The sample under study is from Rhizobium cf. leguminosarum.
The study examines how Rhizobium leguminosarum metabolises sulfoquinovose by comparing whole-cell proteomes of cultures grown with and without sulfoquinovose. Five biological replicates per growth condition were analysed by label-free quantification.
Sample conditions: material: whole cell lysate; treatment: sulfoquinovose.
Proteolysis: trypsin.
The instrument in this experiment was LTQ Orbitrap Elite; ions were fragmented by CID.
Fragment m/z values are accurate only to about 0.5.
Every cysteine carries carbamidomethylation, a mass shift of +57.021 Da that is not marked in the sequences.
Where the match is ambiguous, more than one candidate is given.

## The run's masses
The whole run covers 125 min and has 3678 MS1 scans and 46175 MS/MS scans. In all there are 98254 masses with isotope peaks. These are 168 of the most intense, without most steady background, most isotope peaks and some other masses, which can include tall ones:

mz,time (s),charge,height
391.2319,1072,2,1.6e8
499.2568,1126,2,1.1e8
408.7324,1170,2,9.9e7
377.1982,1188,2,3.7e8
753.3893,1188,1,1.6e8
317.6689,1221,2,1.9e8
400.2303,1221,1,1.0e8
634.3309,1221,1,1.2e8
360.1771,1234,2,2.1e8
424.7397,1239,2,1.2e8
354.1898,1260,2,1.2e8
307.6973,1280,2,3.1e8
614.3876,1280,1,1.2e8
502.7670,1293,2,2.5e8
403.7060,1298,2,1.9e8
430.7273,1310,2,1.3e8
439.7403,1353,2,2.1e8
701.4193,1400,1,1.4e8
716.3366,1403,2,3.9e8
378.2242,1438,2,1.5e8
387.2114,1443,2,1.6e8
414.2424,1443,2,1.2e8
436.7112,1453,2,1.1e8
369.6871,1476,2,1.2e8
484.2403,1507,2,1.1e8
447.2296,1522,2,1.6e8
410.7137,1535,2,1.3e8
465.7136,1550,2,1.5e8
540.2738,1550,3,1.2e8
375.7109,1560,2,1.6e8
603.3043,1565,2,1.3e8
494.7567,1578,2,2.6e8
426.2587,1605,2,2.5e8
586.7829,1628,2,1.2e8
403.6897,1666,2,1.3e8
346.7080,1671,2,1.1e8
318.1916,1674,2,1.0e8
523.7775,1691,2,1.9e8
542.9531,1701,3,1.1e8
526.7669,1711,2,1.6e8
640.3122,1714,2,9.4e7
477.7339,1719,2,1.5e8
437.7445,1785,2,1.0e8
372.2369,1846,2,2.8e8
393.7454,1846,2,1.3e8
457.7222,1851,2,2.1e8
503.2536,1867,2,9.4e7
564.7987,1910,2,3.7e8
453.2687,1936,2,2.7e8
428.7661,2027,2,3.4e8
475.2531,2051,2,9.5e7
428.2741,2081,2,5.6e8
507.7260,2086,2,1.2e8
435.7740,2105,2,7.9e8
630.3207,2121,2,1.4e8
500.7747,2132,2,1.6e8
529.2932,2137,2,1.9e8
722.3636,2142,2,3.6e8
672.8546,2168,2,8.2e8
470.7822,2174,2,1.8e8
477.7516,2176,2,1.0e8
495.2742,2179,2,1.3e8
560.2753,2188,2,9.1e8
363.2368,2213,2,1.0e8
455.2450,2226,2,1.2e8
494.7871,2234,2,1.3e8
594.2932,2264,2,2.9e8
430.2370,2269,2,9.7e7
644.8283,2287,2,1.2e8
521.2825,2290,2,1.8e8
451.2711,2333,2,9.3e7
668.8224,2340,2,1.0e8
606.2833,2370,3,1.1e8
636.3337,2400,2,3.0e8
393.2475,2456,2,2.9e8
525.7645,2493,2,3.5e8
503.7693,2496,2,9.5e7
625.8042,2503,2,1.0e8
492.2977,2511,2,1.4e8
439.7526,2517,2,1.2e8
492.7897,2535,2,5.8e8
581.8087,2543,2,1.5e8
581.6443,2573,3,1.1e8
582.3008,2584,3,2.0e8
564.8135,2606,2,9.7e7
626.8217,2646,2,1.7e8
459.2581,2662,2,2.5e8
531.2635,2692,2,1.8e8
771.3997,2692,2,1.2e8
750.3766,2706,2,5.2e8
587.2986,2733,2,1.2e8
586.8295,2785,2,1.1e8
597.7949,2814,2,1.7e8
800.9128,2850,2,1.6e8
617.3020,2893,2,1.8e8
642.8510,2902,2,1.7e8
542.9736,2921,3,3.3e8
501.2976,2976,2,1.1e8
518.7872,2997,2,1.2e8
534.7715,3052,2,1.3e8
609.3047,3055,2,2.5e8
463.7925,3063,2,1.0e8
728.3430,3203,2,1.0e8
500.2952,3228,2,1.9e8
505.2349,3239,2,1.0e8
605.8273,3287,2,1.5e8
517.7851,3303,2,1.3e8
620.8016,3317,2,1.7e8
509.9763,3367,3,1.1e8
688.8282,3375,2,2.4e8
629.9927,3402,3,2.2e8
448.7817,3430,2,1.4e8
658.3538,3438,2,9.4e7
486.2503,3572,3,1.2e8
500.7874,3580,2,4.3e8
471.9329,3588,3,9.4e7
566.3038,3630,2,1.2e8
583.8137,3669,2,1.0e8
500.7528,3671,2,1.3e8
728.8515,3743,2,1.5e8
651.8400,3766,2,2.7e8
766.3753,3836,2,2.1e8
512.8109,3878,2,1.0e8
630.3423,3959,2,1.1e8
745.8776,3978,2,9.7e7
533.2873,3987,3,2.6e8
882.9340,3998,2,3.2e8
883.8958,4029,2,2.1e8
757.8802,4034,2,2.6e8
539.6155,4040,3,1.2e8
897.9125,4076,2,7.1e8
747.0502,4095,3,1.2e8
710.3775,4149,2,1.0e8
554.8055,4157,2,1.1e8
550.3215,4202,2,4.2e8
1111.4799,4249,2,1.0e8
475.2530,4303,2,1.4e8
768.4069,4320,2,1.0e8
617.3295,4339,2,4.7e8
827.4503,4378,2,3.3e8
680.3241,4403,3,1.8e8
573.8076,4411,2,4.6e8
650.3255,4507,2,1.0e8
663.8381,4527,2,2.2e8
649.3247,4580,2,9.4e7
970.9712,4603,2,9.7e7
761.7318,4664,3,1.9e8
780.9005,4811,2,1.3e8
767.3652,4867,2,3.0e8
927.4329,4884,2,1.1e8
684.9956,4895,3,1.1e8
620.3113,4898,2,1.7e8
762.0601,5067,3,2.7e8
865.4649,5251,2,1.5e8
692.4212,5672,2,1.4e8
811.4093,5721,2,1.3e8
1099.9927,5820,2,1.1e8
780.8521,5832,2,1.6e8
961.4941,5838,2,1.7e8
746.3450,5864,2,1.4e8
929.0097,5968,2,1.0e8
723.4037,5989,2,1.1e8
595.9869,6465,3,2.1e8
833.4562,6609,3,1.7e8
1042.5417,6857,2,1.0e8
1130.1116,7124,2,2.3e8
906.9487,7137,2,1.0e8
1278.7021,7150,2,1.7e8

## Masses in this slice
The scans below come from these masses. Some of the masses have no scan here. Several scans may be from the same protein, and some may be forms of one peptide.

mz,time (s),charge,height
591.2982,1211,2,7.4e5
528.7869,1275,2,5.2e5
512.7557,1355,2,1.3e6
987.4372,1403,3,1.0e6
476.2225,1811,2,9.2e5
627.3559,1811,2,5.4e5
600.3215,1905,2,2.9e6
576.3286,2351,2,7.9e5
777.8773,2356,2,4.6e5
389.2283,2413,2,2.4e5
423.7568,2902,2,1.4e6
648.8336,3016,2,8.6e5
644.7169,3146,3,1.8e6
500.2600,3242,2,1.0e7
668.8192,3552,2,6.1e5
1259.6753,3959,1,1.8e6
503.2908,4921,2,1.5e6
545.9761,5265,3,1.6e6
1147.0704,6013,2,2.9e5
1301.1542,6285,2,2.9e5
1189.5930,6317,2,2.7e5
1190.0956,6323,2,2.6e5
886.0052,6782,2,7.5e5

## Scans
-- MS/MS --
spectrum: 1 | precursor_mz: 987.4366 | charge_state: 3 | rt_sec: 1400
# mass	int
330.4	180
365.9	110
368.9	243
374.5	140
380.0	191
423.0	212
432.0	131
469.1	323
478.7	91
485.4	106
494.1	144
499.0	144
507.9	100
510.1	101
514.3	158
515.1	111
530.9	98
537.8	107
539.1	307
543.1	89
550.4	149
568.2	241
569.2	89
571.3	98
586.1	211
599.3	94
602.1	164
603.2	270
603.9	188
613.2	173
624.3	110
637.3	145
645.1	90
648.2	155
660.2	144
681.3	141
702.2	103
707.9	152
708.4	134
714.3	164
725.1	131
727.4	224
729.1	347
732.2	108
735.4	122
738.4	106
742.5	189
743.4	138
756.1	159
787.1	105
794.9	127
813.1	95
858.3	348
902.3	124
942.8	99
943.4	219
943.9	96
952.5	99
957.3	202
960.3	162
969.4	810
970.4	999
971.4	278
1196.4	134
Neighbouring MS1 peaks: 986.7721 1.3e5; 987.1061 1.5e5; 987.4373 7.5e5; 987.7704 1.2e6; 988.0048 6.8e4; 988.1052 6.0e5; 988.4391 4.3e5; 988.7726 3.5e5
Proposed peptide: none found

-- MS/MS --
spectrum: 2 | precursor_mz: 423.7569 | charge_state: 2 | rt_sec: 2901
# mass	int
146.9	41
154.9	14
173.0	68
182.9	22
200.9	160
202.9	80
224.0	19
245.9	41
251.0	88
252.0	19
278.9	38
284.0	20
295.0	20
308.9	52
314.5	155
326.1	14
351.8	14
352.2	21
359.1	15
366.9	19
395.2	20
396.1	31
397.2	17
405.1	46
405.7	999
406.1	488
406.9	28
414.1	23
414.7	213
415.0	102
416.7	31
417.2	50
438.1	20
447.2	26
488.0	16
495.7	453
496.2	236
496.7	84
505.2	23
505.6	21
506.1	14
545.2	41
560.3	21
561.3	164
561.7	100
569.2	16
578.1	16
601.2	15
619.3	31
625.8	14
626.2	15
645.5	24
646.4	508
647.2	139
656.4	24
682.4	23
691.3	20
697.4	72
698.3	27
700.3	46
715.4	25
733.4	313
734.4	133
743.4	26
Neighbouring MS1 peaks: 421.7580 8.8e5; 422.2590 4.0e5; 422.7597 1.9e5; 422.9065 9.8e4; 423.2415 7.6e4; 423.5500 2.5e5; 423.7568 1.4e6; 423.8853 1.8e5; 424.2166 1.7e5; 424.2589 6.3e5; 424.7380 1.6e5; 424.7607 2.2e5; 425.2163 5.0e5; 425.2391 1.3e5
Proposed peptide: ISTWLVK
Probability correct: 0.99
Protein: Pseudouridine synthase (A4A59_30395, A0A154IB77, Rhizobium leguminosarum)
Peak labels:
146.9 y1
245.9 y2
545.2 y4
646.4 y5
733.4 y6
200.9 b2
700.3 b6
314.5 y5-H2O++
715.4 y6-H2O
182.9 b2-H2O
682.4 b6-H2O
173.0 a2
414.7 prec-H2O++
647.2 y5 isotope
734.4 y6 isotope

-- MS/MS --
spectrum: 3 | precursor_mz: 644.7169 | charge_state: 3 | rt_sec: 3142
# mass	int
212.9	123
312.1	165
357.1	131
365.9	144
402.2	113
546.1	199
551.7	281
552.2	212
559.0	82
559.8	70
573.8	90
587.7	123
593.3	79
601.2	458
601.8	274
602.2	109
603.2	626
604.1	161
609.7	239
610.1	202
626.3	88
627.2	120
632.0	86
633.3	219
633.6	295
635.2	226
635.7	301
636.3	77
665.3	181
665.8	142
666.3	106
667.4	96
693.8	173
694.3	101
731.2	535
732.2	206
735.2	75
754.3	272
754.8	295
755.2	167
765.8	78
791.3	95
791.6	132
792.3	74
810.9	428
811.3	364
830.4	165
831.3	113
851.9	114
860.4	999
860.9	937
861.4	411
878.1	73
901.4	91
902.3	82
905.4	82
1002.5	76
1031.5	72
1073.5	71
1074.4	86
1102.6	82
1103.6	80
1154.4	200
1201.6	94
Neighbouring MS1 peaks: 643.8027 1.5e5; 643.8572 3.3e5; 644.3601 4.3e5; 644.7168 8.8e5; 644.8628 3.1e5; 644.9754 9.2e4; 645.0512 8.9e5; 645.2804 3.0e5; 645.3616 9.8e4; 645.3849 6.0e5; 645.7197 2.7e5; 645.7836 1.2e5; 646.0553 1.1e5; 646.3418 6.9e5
Proposed peptide: VIVLNKPPGLAVQGGSGVAR
Probability correct: 0.50
Not ruled out: VIVLNKPPGIAVQGGSGVAR, probability 0.50
The sequence fits with Ile and with Leu.
Protein: Pseudouridine synthase (A4A59_30395, A0A154IB77, Rhizobium leguminosarum)
Peak labels, taking the likeliest candidate:
402.2 y4
546.1 y6
603.2 y7
731.2 y8
830.4 y9
633.6 y14++
754.8 y16++
810.9 y17++
860.4 y18++
212.9 b2
312.1 b3
1031.5 b10
1102.6 b11
551.7 b11++
1201.6 b12
601.2 b12++
665.3 b13++
693.8 b14++
765.8 b16++
901.4 y10 or b9-NH3
604.1 y7 isotope
732.2 y8 isotope
831.3 y9 isotope

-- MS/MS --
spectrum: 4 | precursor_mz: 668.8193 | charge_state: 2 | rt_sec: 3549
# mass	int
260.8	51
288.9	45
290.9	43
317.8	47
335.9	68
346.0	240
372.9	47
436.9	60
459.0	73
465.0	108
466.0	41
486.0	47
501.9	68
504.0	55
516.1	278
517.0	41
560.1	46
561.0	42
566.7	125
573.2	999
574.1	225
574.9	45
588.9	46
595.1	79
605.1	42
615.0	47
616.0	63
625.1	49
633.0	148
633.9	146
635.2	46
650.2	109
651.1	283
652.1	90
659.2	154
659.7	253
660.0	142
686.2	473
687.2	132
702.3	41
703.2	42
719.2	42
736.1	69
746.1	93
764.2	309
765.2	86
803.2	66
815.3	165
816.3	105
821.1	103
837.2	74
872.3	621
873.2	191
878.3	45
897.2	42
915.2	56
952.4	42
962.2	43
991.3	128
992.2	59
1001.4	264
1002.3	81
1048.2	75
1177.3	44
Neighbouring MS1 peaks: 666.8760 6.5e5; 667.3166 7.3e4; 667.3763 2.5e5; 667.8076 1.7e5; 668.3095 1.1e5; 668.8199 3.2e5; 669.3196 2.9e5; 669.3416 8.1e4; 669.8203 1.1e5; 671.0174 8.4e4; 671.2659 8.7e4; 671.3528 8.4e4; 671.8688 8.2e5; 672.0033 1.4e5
Proposed peptide: FGMEGEIGGLGGGR
Probability correct: 0.99
Protein: Adenine deaminase (A4A59_021725, A0ACD5F356, Rhizobium leguminosarum)
Peak labels:
288.9 y3
346.0 y4
459.0 y5
516.1 y6
573.2 y7
686.2 y8
815.3 y9
872.3 y10
1001.4 y11
566.7 y12++
595.1 y13++
335.9 b3
465.0 b4
651.1 b6
764.2 b7
821.1 b8
878.3 b9
991.3 b10
1048.2 b11
504.0 b5-H2O
633.0 b6-H2O
746.1 b7-H2O
803.2 b8-H2O
659.7 prec-H2O++
466.0 b4 isotope
517.0 y6 isotope
574.1 y7 isotope
652.1 b6 isotope
687.2 y8 isotope
765.2 b7 isotope
816.3 y9 isotope
873.2 y10 isotope
992.2 b10 isotope
1002.3 y11 isotope

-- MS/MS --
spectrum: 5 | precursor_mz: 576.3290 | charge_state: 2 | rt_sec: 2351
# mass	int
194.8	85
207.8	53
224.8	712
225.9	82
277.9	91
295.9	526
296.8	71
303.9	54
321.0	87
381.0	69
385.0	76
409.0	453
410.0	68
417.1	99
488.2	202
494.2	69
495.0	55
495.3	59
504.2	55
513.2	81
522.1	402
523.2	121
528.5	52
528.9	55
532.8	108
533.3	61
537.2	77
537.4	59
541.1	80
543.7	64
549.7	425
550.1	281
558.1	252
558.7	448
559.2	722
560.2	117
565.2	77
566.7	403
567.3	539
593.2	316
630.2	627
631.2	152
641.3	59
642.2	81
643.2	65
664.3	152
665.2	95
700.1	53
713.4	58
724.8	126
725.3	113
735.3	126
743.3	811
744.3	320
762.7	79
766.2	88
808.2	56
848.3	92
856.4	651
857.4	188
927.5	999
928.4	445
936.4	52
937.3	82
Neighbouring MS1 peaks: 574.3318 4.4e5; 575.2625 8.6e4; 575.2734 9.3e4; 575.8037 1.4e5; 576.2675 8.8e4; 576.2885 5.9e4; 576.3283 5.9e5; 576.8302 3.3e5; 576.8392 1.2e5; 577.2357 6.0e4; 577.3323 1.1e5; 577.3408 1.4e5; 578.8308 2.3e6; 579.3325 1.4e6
Proposed peptide: SHAILAAALER
Probability correct: 0.99
Protein: Adenine deaminase (A4A59_021725, A0ACD5F356, Rhizobium leguminosarum)
Peak labels:
303.9 y2
417.1 y3
488.2 y4
559.2 y5
630.2 y6
743.3 y7
856.4 y8
927.5 y9
532.8 y10++
224.8 b2
295.9 b3
409.0 b4
522.1 b5
593.2 b6
664.3 b7
735.3 b8
848.3 b9
541.1 y5-H2O
725.3 y7-H2O
504.2 b5-H2O
381.0 a4
494.2 a5
565.2 a6
567.3 prec-H2O++
410.0 b4 isotope
523.2 b5 isotope
560.2 y5 isotope
631.2 y6 isotope
744.3 y7 isotope
857.4 y8 isotope
928.4 y9 isotope

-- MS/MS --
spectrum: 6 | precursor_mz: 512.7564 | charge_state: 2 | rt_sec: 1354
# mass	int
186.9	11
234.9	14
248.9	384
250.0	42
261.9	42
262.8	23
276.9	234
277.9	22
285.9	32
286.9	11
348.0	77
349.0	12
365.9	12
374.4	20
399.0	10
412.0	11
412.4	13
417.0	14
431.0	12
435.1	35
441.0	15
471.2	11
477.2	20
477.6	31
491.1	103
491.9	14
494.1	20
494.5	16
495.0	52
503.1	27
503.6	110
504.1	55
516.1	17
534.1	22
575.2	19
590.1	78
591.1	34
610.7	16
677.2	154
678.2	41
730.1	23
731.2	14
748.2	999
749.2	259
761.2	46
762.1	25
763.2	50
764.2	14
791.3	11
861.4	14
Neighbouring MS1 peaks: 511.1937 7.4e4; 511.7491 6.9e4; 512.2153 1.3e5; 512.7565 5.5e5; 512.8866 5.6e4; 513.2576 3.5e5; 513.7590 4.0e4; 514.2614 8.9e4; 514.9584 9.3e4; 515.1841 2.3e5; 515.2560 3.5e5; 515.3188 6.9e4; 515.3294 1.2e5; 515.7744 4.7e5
Proposed peptide: YIASVNDSR
Probability correct: 0.99
Protein: HTH-type transcriptional regulator TtuA (A4A59_02780, A0A154IGE6, Rhizobium leguminosarum)
Peak labels:
261.9 y2
491.1 y4
590.1 y5
677.2 y6
748.2 y7
276.9 b2
348.0 b3
435.1 b4
534.1 b5
763.2 b7
730.1 y7-H2O
248.9 a2
503.6 prec-H2O++
491.9 y4 isotope
591.1 y5 isotope
678.2 y6 isotope
749.2 y7 isotope
764.2 b7 isotope

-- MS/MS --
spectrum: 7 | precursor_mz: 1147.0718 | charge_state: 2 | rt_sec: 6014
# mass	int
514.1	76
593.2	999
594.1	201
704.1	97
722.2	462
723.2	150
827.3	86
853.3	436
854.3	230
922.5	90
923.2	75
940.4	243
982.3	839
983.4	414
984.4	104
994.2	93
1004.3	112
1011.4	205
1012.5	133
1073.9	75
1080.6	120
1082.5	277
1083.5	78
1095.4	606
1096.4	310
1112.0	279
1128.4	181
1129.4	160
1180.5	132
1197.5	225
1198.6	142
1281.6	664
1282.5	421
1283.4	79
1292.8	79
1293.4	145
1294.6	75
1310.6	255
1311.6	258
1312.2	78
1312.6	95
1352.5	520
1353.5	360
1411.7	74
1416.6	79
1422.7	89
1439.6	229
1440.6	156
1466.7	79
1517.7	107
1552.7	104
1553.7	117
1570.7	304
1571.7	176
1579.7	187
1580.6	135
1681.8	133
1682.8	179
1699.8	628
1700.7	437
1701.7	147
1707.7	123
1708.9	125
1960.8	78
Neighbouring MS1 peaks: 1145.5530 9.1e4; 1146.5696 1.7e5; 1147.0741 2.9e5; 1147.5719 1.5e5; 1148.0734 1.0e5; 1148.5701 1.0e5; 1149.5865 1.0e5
Proposed peptide: VLETAAQNLAWLEMEPYTGR isolated at M+1
Probability correct: 0.50
Not ruled out: VIETAAQNLAWLEMEPYTGR isolated at M+1, probability 0.50
The sequence fits with Ile and with Leu.
Protein: Pseudouridine synthase (A4A59_30395, A0A154IB77, Rhizobium leguminosarum)
Peak labels, taking the likeliest candidate:
593.2 y5
722.2 y6
853.3 y7
982.3 y8
1095.4 y9
1281.6 y10
1352.5 y11
1579.7 y13
1707.7 y14
514.1 b5
827.3 b8
940.4 b9
1011.4 b10
1197.5 b11
1310.6 b12
1439.6 b13
1570.7 b14
1699.8 b15
922.5 b9-H2O
1180.5 b11-NH3
1292.8 b12-H2O
1422.7 b13-NH3
1552.7 b14-H2O
1553.7 b14-NH3
1681.8 b15-H2O
1682.8 b15-NH3
1411.7 a13
594.1 y5 isotope
723.2 y6 isotope
854.3 y7 isotope
983.4 y8 isotope
1012.5 b10 isotope
1096.4 y9 isotope
1198.6 b11 isotope
1282.5 y10 isotope
1311.6 b12 isotope
1353.5 y11 isotope
1440.6 b13 isotope
1571.7 b14 isotope
1580.6 y13 isotope
1700.7 b15 isotope
1708.9 y14 isotope

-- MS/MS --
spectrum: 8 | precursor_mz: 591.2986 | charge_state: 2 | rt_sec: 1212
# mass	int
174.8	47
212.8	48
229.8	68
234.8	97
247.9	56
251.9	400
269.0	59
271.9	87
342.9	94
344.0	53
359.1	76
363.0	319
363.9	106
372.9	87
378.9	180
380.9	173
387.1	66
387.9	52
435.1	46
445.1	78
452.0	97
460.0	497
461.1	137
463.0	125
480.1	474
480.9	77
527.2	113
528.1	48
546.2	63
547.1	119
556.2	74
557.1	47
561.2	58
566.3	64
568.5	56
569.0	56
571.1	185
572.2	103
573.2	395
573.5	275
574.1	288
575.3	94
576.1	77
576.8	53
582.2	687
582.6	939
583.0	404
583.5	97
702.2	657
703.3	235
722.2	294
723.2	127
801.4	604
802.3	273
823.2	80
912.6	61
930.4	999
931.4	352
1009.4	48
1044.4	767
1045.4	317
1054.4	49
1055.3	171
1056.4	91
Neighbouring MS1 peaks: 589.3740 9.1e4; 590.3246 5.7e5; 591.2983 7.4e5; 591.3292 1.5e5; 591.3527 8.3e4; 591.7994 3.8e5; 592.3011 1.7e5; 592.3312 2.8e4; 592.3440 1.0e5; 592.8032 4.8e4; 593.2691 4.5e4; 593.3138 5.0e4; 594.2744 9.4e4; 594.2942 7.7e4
Proposed peptide: HNEVIETSPR
Probability correct: 0.99
Protein: HTH-type transcriptional regulator TtuA (A4A59_02780, A0A154IGE6, Rhizobium leguminosarum)
Peak labels:
271.9 y2
359.1 y3
460.0 y4
702.2 y6
801.4 y7
930.4 y8
1044.4 y9
251.9 b2
380.9 b3
480.1 b4
722.2 b6
823.2 b7
571.1 y5-H2O
234.8 b2-NH3
363.0 b3-H2O
463.0 b4-NH3
582.2 prec-H2O++
461.1 y4 isotope
480.9 b4 isotope
703.3 y6 isotope
723.2 b6 isotope
802.3 y7 isotope
931.4 y8 isotope
1045.4 y9 isotope

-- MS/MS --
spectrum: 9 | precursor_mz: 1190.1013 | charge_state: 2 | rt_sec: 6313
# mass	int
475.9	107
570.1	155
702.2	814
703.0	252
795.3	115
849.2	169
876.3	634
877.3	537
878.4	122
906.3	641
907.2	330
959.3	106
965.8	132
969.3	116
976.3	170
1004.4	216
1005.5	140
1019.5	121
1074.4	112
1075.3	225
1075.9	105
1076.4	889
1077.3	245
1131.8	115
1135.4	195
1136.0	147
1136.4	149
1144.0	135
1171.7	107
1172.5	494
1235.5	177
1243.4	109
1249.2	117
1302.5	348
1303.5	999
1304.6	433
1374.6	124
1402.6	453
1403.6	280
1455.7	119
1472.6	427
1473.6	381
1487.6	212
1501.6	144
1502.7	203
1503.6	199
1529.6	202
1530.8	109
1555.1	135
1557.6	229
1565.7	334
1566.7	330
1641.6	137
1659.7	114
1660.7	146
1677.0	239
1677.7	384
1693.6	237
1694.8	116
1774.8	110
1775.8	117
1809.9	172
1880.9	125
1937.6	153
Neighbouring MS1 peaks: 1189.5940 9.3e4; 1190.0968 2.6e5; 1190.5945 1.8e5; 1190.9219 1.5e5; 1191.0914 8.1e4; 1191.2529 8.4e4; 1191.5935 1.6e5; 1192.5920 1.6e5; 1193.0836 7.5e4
Proposed peptide: AAQDIADGAYVN[Deamidated]LGIGFPEMVAR
Probability correct: 0.90
Protein: 3-oxoacid CoA-transferase (BMW22_32970, A0A1L3ZL73, Rhizobium leguminosarum)
Peak labels:
702.2 y6
849.2 y7
906.3 y8
1019.5 y9
1076.4 y10
1403.6 y13
1566.7 y14
1694.8 y16
1809.9 y17
1880.9 y18
570.1 b6
976.3 b10
1075.3 b11
1303.5 b13
1677.7 b17
1774.8 b18
795.3 b9-H2O
959.3 b10-NH3
1659.7 b17-H2O
1660.7 b17-NH3
1502.7 a16
1172.5 y11-NH3 or b12-H2O
703.0 y6 isotope
907.2 y8 isotope
1077.3 y10 isotope
1775.8 b18 isotope

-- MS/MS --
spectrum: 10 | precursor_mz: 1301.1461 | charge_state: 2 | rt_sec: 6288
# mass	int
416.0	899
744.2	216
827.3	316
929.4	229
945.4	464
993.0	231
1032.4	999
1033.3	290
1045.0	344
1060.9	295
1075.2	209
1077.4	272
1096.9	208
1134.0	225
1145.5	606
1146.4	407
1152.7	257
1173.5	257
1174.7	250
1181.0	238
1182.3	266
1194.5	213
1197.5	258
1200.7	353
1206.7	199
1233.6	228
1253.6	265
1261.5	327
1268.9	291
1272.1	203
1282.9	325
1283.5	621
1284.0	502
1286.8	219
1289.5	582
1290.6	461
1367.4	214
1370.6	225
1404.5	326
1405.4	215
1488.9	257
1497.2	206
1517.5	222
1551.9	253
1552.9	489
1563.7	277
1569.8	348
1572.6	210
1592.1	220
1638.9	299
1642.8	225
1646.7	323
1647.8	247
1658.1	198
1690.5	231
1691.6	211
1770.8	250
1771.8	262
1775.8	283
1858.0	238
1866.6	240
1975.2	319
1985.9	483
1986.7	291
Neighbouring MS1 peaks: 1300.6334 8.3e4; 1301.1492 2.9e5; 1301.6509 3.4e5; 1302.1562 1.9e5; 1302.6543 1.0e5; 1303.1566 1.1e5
Proposed peptide: AAQIISELEELDGSLSNSQSLPSGR
Probability correct: 0.99
Protein: HTH-type transcriptional regulator TtuA (A4A59_02780, A0A154IGE6, Rhizobium leguminosarum)
Peak labels:
416.0 y4
744.2 y7
945.4 y9
1032.4 y10
1145.5 y11
1289.5 y13
1404.5 y14
1646.7 y16
1775.8 y17
1197.5 b11
1569.8 b15
1770.8 b17
1985.9 b19
1033.3 y10 isotope
1146.4 y11 isotope
1290.6 y13 isotope
1405.4 y14 isotope
1647.8 y16 isotope
1771.8 b17 isotope

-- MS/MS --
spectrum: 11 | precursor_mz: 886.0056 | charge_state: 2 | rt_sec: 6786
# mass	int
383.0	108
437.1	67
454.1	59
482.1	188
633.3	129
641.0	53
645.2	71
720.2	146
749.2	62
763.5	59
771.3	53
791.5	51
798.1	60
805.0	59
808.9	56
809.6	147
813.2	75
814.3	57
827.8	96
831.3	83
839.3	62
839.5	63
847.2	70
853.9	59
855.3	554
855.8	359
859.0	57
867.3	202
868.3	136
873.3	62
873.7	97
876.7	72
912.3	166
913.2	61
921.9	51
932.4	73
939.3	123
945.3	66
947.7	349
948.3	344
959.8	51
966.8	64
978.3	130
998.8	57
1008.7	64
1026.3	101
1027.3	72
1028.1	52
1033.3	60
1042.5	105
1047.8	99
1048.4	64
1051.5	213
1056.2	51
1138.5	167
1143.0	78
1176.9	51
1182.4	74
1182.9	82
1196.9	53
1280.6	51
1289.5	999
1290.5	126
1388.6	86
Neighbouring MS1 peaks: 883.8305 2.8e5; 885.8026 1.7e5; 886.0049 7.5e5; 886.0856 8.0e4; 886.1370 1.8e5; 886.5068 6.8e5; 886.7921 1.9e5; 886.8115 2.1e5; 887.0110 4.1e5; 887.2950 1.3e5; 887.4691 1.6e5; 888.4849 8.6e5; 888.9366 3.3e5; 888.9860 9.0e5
Proposed peptide: GLVLVPEMVISPLFEK
Probability correct: 0.90
Protein: Adenine deaminase (A4A59_021725, A0ACD5F356, Rhizobium leguminosarum)
Peak labels:
633.3 y5
720.2 y6
932.4 y8
1289.5 y11
645.2 y11++
1388.6 y12
383.0 b4
482.1 b5
839.3 b8
1051.5 b10
1138.5 b11
454.1 a5
1290.5 y11 isotope

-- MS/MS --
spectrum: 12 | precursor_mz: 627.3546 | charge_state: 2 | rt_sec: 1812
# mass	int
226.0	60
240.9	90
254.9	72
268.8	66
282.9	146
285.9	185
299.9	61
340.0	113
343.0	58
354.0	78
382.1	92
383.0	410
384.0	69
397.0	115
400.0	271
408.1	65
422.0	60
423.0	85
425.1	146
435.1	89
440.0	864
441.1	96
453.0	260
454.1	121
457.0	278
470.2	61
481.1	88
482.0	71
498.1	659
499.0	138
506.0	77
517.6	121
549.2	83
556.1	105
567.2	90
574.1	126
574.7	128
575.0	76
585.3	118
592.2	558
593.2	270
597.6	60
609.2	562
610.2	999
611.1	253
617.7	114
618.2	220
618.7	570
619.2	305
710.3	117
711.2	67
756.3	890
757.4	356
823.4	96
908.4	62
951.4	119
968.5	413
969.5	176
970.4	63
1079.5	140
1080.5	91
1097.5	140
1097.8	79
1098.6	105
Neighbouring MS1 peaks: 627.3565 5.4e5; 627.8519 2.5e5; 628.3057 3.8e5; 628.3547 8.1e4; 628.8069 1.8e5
Proposed peptide: REPDLVIQGAR
Probability correct: 0.90
Protein: Adenine deaminase (A4A59_021725, A0ACD5F356, Rhizobium leguminosarum)
Peak labels:
756.3 y7
968.5 y9
1097.5 y10
549.2 y10++
383.0 b3
498.1 b4
710.3 b6
823.4 b7
951.4 b8
1079.5 b10
481.1 b4-NH3
470.2 a4
618.7 prec-H2O++
619.2 prec-NH3++
384.0 b3 isotope
499.0 b4 isotope
711.2 b6 isotope
757.4 y7 isotope
969.5 y9 isotope
1080.5 b10 isotope

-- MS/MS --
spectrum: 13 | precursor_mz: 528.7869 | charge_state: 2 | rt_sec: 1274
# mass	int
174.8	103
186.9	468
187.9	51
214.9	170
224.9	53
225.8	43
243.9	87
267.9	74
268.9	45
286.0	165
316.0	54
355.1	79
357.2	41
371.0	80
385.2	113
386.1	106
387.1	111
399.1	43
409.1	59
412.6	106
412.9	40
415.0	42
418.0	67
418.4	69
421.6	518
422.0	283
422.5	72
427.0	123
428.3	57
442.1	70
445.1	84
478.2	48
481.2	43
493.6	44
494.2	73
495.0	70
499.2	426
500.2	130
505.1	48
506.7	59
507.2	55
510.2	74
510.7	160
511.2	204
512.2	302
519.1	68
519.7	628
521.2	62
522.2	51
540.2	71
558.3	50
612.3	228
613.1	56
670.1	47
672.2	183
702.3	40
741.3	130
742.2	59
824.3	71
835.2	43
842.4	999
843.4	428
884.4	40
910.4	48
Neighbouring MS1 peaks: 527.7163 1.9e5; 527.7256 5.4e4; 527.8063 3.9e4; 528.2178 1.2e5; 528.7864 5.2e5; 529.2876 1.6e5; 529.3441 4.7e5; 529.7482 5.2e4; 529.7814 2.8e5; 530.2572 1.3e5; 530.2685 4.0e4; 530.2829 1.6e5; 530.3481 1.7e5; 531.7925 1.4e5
Proposed peptide: TITELGASHK
Probability correct: 0.99
Protein: Adenine deaminase (A4A59_021725, A0ACD5F356, Rhizobium leguminosarum)
Peak labels:
442.1 y4
499.2 y5
612.3 y6
741.3 y7
842.4 y8
421.6 y8++
478.2 y9++
445.1 b4
558.3 b5
910.4 b9
481.2 y5-H2O
824.3 y8-H2O
412.6 y8-H2O++
427.0 b4-H2O
540.2 b5-H2O
186.9 a2
519.7 prec-H2O++
500.2 y5 isotope
613.1 y6 isotope
742.2 y7 isotope
843.4 y8 isotope

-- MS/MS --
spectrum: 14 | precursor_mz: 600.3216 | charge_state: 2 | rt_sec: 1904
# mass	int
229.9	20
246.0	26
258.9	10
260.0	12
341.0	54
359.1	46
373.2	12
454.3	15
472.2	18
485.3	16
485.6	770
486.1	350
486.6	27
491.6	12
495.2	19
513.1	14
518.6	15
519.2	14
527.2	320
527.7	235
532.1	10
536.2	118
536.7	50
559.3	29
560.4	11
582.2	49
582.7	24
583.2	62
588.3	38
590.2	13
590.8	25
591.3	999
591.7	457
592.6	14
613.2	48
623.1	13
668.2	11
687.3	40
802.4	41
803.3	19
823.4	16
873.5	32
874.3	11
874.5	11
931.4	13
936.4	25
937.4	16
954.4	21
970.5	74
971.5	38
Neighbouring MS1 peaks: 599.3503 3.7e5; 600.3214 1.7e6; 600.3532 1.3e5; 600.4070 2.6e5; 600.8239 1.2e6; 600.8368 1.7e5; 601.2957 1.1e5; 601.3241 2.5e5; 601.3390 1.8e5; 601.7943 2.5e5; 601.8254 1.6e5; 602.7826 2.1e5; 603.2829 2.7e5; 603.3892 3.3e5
Proposed peptide: AGTPADQSLIAR
Probability correct: 0.99
Protein: HTH-type transcriptional regulator TtuA (A4A59_02780, A0A154IGE6, Rhizobium leguminosarum)
Peak labels:
246.0 y2
359.1 y3
559.3 y5
687.3 y6
802.4 y7
873.5 y8
970.5 y9
485.6 y9++
536.2 y10++
229.9 b3
954.4 b10
527.2 y10-H2O++
936.4 b10-H2O
613.2 a7
591.3 prec-H2O++
560.4 y5 isotope
803.3 y7 isotope
971.5 y9 isotope

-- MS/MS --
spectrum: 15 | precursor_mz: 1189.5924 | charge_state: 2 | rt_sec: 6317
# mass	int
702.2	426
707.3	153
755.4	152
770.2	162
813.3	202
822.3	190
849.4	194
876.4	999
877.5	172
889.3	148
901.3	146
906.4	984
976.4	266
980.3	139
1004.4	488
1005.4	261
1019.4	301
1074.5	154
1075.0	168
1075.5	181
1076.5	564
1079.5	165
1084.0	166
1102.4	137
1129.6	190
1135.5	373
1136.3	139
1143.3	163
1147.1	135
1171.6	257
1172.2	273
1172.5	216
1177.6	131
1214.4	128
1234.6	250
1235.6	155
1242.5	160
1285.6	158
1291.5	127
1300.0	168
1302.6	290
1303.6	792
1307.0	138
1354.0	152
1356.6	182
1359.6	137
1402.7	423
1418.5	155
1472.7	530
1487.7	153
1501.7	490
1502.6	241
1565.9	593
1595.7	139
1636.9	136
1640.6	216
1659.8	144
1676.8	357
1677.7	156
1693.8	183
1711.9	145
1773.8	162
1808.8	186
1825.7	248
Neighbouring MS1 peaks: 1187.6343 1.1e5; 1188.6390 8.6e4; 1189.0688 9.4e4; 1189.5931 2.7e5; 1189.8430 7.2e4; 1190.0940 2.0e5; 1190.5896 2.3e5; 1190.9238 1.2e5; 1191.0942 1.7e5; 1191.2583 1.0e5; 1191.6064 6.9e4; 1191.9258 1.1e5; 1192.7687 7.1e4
Relative to scan 9, this peptide measures about 1.02 Da lighter. Recurring here: that scan's b10, b11, y6, y7, y8, y9 and y10.
Proposed peptide: AAQDIADGAYVNLGIGFPEMVAR
Probability correct: 0.99
Protein: 3-oxoacid CoA-transferase (BMW22_32970, A0A1L3ZL73, Rhizobium leguminosarum)
Peak labels:
702.2 y6
849.4 y7
906.4 y8
1019.4 y9
1076.5 y10
1303.6 y12
1402.7 y13
1565.9 y14
1636.9 y15
1693.8 y16
1808.8 y17
813.3 b9
976.4 b10
1075.5 b11
1302.6 b13
1359.6 b14
1472.7 b15
1676.8 b17
1773.8 b18
889.3 y8-NH3
1659.8 b17-NH3
1171.6 y11-H2O or b12-H2O
1285.6 b13-NH3 or y12-H2O
1677.7 b17 isotope

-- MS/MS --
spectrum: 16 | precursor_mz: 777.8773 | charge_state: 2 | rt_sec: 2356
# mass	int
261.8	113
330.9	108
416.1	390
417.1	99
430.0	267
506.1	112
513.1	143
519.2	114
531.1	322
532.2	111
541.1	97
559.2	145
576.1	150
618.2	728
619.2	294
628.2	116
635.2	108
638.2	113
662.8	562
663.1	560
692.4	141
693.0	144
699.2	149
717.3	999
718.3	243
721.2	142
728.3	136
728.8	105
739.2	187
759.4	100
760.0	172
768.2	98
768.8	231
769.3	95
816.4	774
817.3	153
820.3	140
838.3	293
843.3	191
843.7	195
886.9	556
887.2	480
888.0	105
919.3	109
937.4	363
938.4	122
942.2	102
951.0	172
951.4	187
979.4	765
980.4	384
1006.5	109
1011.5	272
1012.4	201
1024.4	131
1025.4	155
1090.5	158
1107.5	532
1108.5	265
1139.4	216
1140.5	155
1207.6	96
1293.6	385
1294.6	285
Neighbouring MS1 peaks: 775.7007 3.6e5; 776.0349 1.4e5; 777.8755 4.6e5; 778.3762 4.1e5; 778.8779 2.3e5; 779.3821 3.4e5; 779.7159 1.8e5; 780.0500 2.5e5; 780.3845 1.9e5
Proposed peptide: TCSVQYVVSDPATK
Probability correct: 0.99
Protein: MBL fold metallo-hydrolase (A4A59_28745, A0A154ICD5, Rhizobium leguminosarum)
Peak labels:
416.1 y4
531.1 y5
618.2 y6
717.3 y7
816.4 y8
979.4 y9
1107.5 y10
1293.6 y12
576.1 b5
739.2 b6
838.3 b7
937.4 b8
1024.4 b9
1139.4 b10
430.0 b4-H2O
559.2 b5-NH3
721.2 b6-H2O
820.3 b7-H2O
919.3 b8-H2O
1006.5 b9-H2O
768.8 prec-H2O++
417.1 y4 isotope
532.2 y5 isotope
619.2 y6 isotope
718.3 y7 isotope
817.3 y8 isotope
938.4 b8 isotope
980.4 y9 isotope
1108.5 y10 isotope
1140.5 b10 isotope
1294.6 y12 isotope

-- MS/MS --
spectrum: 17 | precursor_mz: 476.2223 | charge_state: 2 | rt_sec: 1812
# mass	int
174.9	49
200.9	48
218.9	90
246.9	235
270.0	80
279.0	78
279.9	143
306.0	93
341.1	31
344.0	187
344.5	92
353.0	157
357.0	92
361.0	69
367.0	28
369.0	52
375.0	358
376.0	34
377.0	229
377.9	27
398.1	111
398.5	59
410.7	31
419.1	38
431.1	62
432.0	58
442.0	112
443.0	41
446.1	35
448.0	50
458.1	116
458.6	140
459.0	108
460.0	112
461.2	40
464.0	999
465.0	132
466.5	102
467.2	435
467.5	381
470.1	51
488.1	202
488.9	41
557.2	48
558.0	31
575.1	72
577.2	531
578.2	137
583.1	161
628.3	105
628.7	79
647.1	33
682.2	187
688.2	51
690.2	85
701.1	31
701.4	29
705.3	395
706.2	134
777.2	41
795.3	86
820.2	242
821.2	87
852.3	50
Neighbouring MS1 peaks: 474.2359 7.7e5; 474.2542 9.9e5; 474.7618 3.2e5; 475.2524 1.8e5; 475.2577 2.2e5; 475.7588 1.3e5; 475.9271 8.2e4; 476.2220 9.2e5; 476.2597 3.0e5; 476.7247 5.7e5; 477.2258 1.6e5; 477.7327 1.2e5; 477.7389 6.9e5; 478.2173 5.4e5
Proposed peptide: MDQLSAMR
Probability correct: 0.99
Protein: HTH-type transcriptional regulator TtuA (A4A59_02780, A0A154IGE6, Rhizobium leguminosarum)
Peak labels:
174.9 y1
306.0 y2
377.0 y3
464.0 y4
577.2 y5
705.3 y6
353.0 y6++
820.2 y7
410.7 y7++
246.9 b2
375.0 b3
488.1 b4
575.1 b5
777.2 b7
446.1 y4-H2O
688.2 y6-NH3
357.0 b3-H2O
470.1 b4-H2O
557.2 b5-H2O
218.9 a2
460.0 a4
467.2 prec-H2O++
376.0 b3 isotope
377.9 y3 isotope
465.0 y4 isotope
578.2 y5 isotope
706.2 y6 isotope
821.2 y7 isotope

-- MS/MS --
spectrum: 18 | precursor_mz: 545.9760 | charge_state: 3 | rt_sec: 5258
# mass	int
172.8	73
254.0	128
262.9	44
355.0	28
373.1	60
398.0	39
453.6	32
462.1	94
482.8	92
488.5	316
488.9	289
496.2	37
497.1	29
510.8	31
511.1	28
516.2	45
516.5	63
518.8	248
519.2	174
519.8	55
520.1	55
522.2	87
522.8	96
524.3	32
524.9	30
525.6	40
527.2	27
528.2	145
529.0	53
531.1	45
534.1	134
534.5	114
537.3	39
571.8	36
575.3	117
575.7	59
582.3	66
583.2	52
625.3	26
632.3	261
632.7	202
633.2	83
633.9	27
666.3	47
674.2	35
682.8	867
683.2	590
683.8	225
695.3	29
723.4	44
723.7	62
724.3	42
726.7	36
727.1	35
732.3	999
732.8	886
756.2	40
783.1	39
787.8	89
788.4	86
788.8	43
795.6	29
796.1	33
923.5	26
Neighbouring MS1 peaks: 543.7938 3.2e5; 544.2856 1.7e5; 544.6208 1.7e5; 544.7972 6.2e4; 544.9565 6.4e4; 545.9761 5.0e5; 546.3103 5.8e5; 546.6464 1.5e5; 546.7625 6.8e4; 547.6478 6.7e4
Proposed peptide: ATVTNLIQGLEAHLR
Probability correct: 0.99
Protein: HTH-type transcriptional regulator TtuA (A4A59_02780, A0A154IGE6, Rhizobium leguminosarum)
Peak labels:
496.2 y4
625.3 y5
923.5 y8
462.1 y8++
518.8 y9++
575.3 y10++
632.3 y11++
682.8 y12++
732.3 y13++
488.5 y13+++
783.1 y14++
373.1 b4
582.3 b6-H2O

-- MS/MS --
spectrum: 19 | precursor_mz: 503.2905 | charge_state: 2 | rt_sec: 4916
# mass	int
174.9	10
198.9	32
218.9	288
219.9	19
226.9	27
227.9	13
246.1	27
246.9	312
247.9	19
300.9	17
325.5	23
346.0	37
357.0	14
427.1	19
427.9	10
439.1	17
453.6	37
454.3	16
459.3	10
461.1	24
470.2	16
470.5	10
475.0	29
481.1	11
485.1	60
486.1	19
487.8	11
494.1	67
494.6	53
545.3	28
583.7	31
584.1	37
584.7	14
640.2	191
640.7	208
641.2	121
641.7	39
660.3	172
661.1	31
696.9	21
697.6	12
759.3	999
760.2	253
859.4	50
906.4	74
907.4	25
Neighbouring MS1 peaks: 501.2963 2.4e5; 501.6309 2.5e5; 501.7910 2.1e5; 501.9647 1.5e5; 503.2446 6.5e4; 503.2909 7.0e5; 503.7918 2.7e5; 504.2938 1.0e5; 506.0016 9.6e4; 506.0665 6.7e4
Proposed peptide: VFVDWLVK
Probability correct: 0.99
Protein: HTH-type transcriptional regulator TtuA (A4A59_02780, A0A154IGE6, Rhizobium leguminosarum)
Peak labels:
246.1 y2
545.3 y4
660.3 y5
759.3 y6
906.4 y7
453.6 y7++
246.9 b2
346.0 b3
461.1 b4
859.4 b7
218.9 a2
494.1 prec-H2O++
661.1 y5 isotope
907.4 y7 isotope

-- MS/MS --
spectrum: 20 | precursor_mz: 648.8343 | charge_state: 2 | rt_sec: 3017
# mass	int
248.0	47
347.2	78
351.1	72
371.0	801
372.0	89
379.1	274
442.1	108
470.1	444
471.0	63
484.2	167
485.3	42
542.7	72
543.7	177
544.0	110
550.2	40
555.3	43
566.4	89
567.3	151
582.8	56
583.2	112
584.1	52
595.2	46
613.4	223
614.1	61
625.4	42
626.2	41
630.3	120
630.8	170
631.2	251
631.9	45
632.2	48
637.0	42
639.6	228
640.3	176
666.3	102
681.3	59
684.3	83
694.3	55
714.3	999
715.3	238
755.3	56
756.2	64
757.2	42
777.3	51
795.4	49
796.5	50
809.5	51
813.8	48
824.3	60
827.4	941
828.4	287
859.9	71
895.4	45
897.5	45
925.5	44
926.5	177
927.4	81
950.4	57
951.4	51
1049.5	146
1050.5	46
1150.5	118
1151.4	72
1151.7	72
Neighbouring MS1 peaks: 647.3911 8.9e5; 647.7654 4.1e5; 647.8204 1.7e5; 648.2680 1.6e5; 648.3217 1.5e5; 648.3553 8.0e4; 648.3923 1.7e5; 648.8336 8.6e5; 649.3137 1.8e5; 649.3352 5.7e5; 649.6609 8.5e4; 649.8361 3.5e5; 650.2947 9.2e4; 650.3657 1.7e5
Proposed peptide: [Gln->pyro-Glu]-QVCVITEHVTK
Probability correct: 0.99
Protein: 3-oxoacid CoA-transferase (BMW22_32970, A0A1L3ZL73, Rhizobium leguminosarum)
Peak labels:
248.0 y2
347.2 y3
484.2 y4
613.4 y5
714.3 y6
827.4 y7
926.5 y8
543.7 y9++
371.0 b3
470.1 b4
583.2 b5
684.3 b6
950.4 b8
1049.5 b9
1150.5 b10
595.2 y5-H2O
809.5 y7-H2O
666.3 b6-H2O
795.4 b7-H2O
442.1 a4
555.3 a5
639.6 prec-H2O++
372.0 b3 isotope
471.0 b4 isotope
485.3 y4 isotope
584.1 b5 isotope
715.3 y6 isotope
828.4 y7 isotope
927.4 y8 isotope
1050.5 b9 isotope
1151.4 b10 isotope

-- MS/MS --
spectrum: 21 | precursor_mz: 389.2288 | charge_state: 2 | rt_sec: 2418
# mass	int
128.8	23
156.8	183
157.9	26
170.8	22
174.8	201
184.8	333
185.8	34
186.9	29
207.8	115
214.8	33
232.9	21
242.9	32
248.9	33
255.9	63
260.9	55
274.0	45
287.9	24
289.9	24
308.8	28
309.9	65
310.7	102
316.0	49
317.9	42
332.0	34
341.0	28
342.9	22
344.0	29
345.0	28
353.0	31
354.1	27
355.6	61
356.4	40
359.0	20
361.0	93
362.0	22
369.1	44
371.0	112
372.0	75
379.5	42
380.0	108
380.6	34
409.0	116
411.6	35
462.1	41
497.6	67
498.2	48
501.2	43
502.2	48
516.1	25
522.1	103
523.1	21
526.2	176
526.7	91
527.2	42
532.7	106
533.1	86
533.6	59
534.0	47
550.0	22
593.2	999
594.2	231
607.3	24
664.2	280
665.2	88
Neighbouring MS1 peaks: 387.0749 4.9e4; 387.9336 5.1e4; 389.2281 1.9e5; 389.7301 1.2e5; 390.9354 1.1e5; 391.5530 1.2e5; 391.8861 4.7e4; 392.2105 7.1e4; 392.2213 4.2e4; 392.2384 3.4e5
Proposed peptide: IAALFDK
Probability correct: 0.60
Not ruled out: other, probability 0.40
Protein: Adenine deaminase (A4A59_021725, A0ACD5F356, Rhizobium leguminosarum), if the peptide is right
Peak labels:
409.0 y3
522.1 y4
593.2 y5
664.2 y6
184.8 b2
255.9 b3
369.1 b4
516.1 b5
498.2 b5-H2O
156.8 a2
380.0 prec-H2O++
523.1 y4 isotope
594.2 y5 isotope
665.2 y6 isotope

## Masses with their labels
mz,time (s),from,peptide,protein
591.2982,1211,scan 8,HNEVIETSPR,HTH-type transcriptional regulator TtuA (A0A154IGE6)
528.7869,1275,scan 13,TITELGASHK,Adenine deaminase (A0ACD5F356)
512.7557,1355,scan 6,YIASVNDSR,HTH-type transcriptional regulator TtuA (A0A154IGE6)
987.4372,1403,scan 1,unassigned,-
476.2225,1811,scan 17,MDQLSAMR,HTH-type transcriptional regulator TtuA (A0A154IGE6)
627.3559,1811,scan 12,REPDLVIQGAR,Adenine deaminase (A0ACD5F356)
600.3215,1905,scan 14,AGTPADQSLIAR,HTH-type transcriptional regulator TtuA (A0A154IGE6)
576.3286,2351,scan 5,SHAILAAALER,Adenine deaminase (A0ACD5F356)
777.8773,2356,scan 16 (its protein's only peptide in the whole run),TCSVQYVVSDPATK,MBL fold metallo-hydrolase (A0A154ICD5) (rests on one peptide)
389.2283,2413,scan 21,IAALFDK (uncertain),"Adenine deaminase (A0ACD5F356), if the peptide is right"
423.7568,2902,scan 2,ISTWLVK,Pseudouridine synthase (A0A154IB77)
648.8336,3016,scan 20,[Gln->pyro-Glu]-QVCVITEHVTK,3-oxoacid CoA-transferase (A0A1L3ZL73)
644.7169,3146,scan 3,VIVLNKPPGLAVQGGSGVAR (I or L uncertain),Pseudouridine synthase (A0A154IB77)
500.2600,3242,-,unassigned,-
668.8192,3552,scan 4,FGMEGEIGGLGGGR,Adenine deaminase (A0ACD5F356)
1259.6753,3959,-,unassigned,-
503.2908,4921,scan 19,VFVDWLVK,HTH-type transcriptional regulator TtuA (A0A154IGE6)
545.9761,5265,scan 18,ATVTNLIQGLEAHLR,HTH-type transcriptional regulator TtuA (A0A154IGE6)
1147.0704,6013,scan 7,VLETAAQNLAWLEMEPYTGR isolated at M+1 (I or L uncertain),Pseudouridine synthase (A0A154IB77)
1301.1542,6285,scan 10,AAQIISELEELDGSLSNSQSLPSGR,HTH-type transcriptional regulator TtuA (A0A154IGE6)
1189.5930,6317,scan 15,AAQDIADGAYVNLGIGFPEMVAR,3-oxoacid CoA-transferase (A0A1L3ZL73)
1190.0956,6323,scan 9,AAQDIADGAYVN[Deamidated]LGIGFPEMVAR,3-oxoacid CoA-transferase (A0A1L3ZL73)
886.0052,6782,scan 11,GLVLVPEMVISPLFEK,Adenine deaminase (A0ACD5F356)

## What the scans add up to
- Scans 2, 3 and 7: 3 peptides of Pseudouridine synthase (A4A59_30395, A0A154IB77, Rhizobium leguminosarum). These scans cover residues 103-122, 193-199 and 227-246 of its 330 residues.
- Scans 4, 5, 11, 12 and 13: 5 peptides of Adenine deaminase (A4A59_021725, A0ACD5F356, Rhizobium leguminosarum). These scans cover residues 27-37, 202-212, 276-285, 333-346 and 584-599 of its 600 residues. Scan 21 may belong here too.
- Scans 6, 8, 10, 14, 17, 18 and 19: 7 peptides of HTH-type transcriptional regulator TtuA (A4A59_02780, A0A154IGE6, Rhizobium leguminosarum). These scans cover residues 1-8, 31-45, 69-93, 145-156, 209-227 and 286-293 of its 303 residues.
- Scans 9, 15 and 20: 2 peptides of 3-oxoacid CoA-transferase (BMW22_32970, A0A1L3ZL73, Rhizobium leguminosarum). These scans cover residues 30-52 and 156-166 of its 239 residues.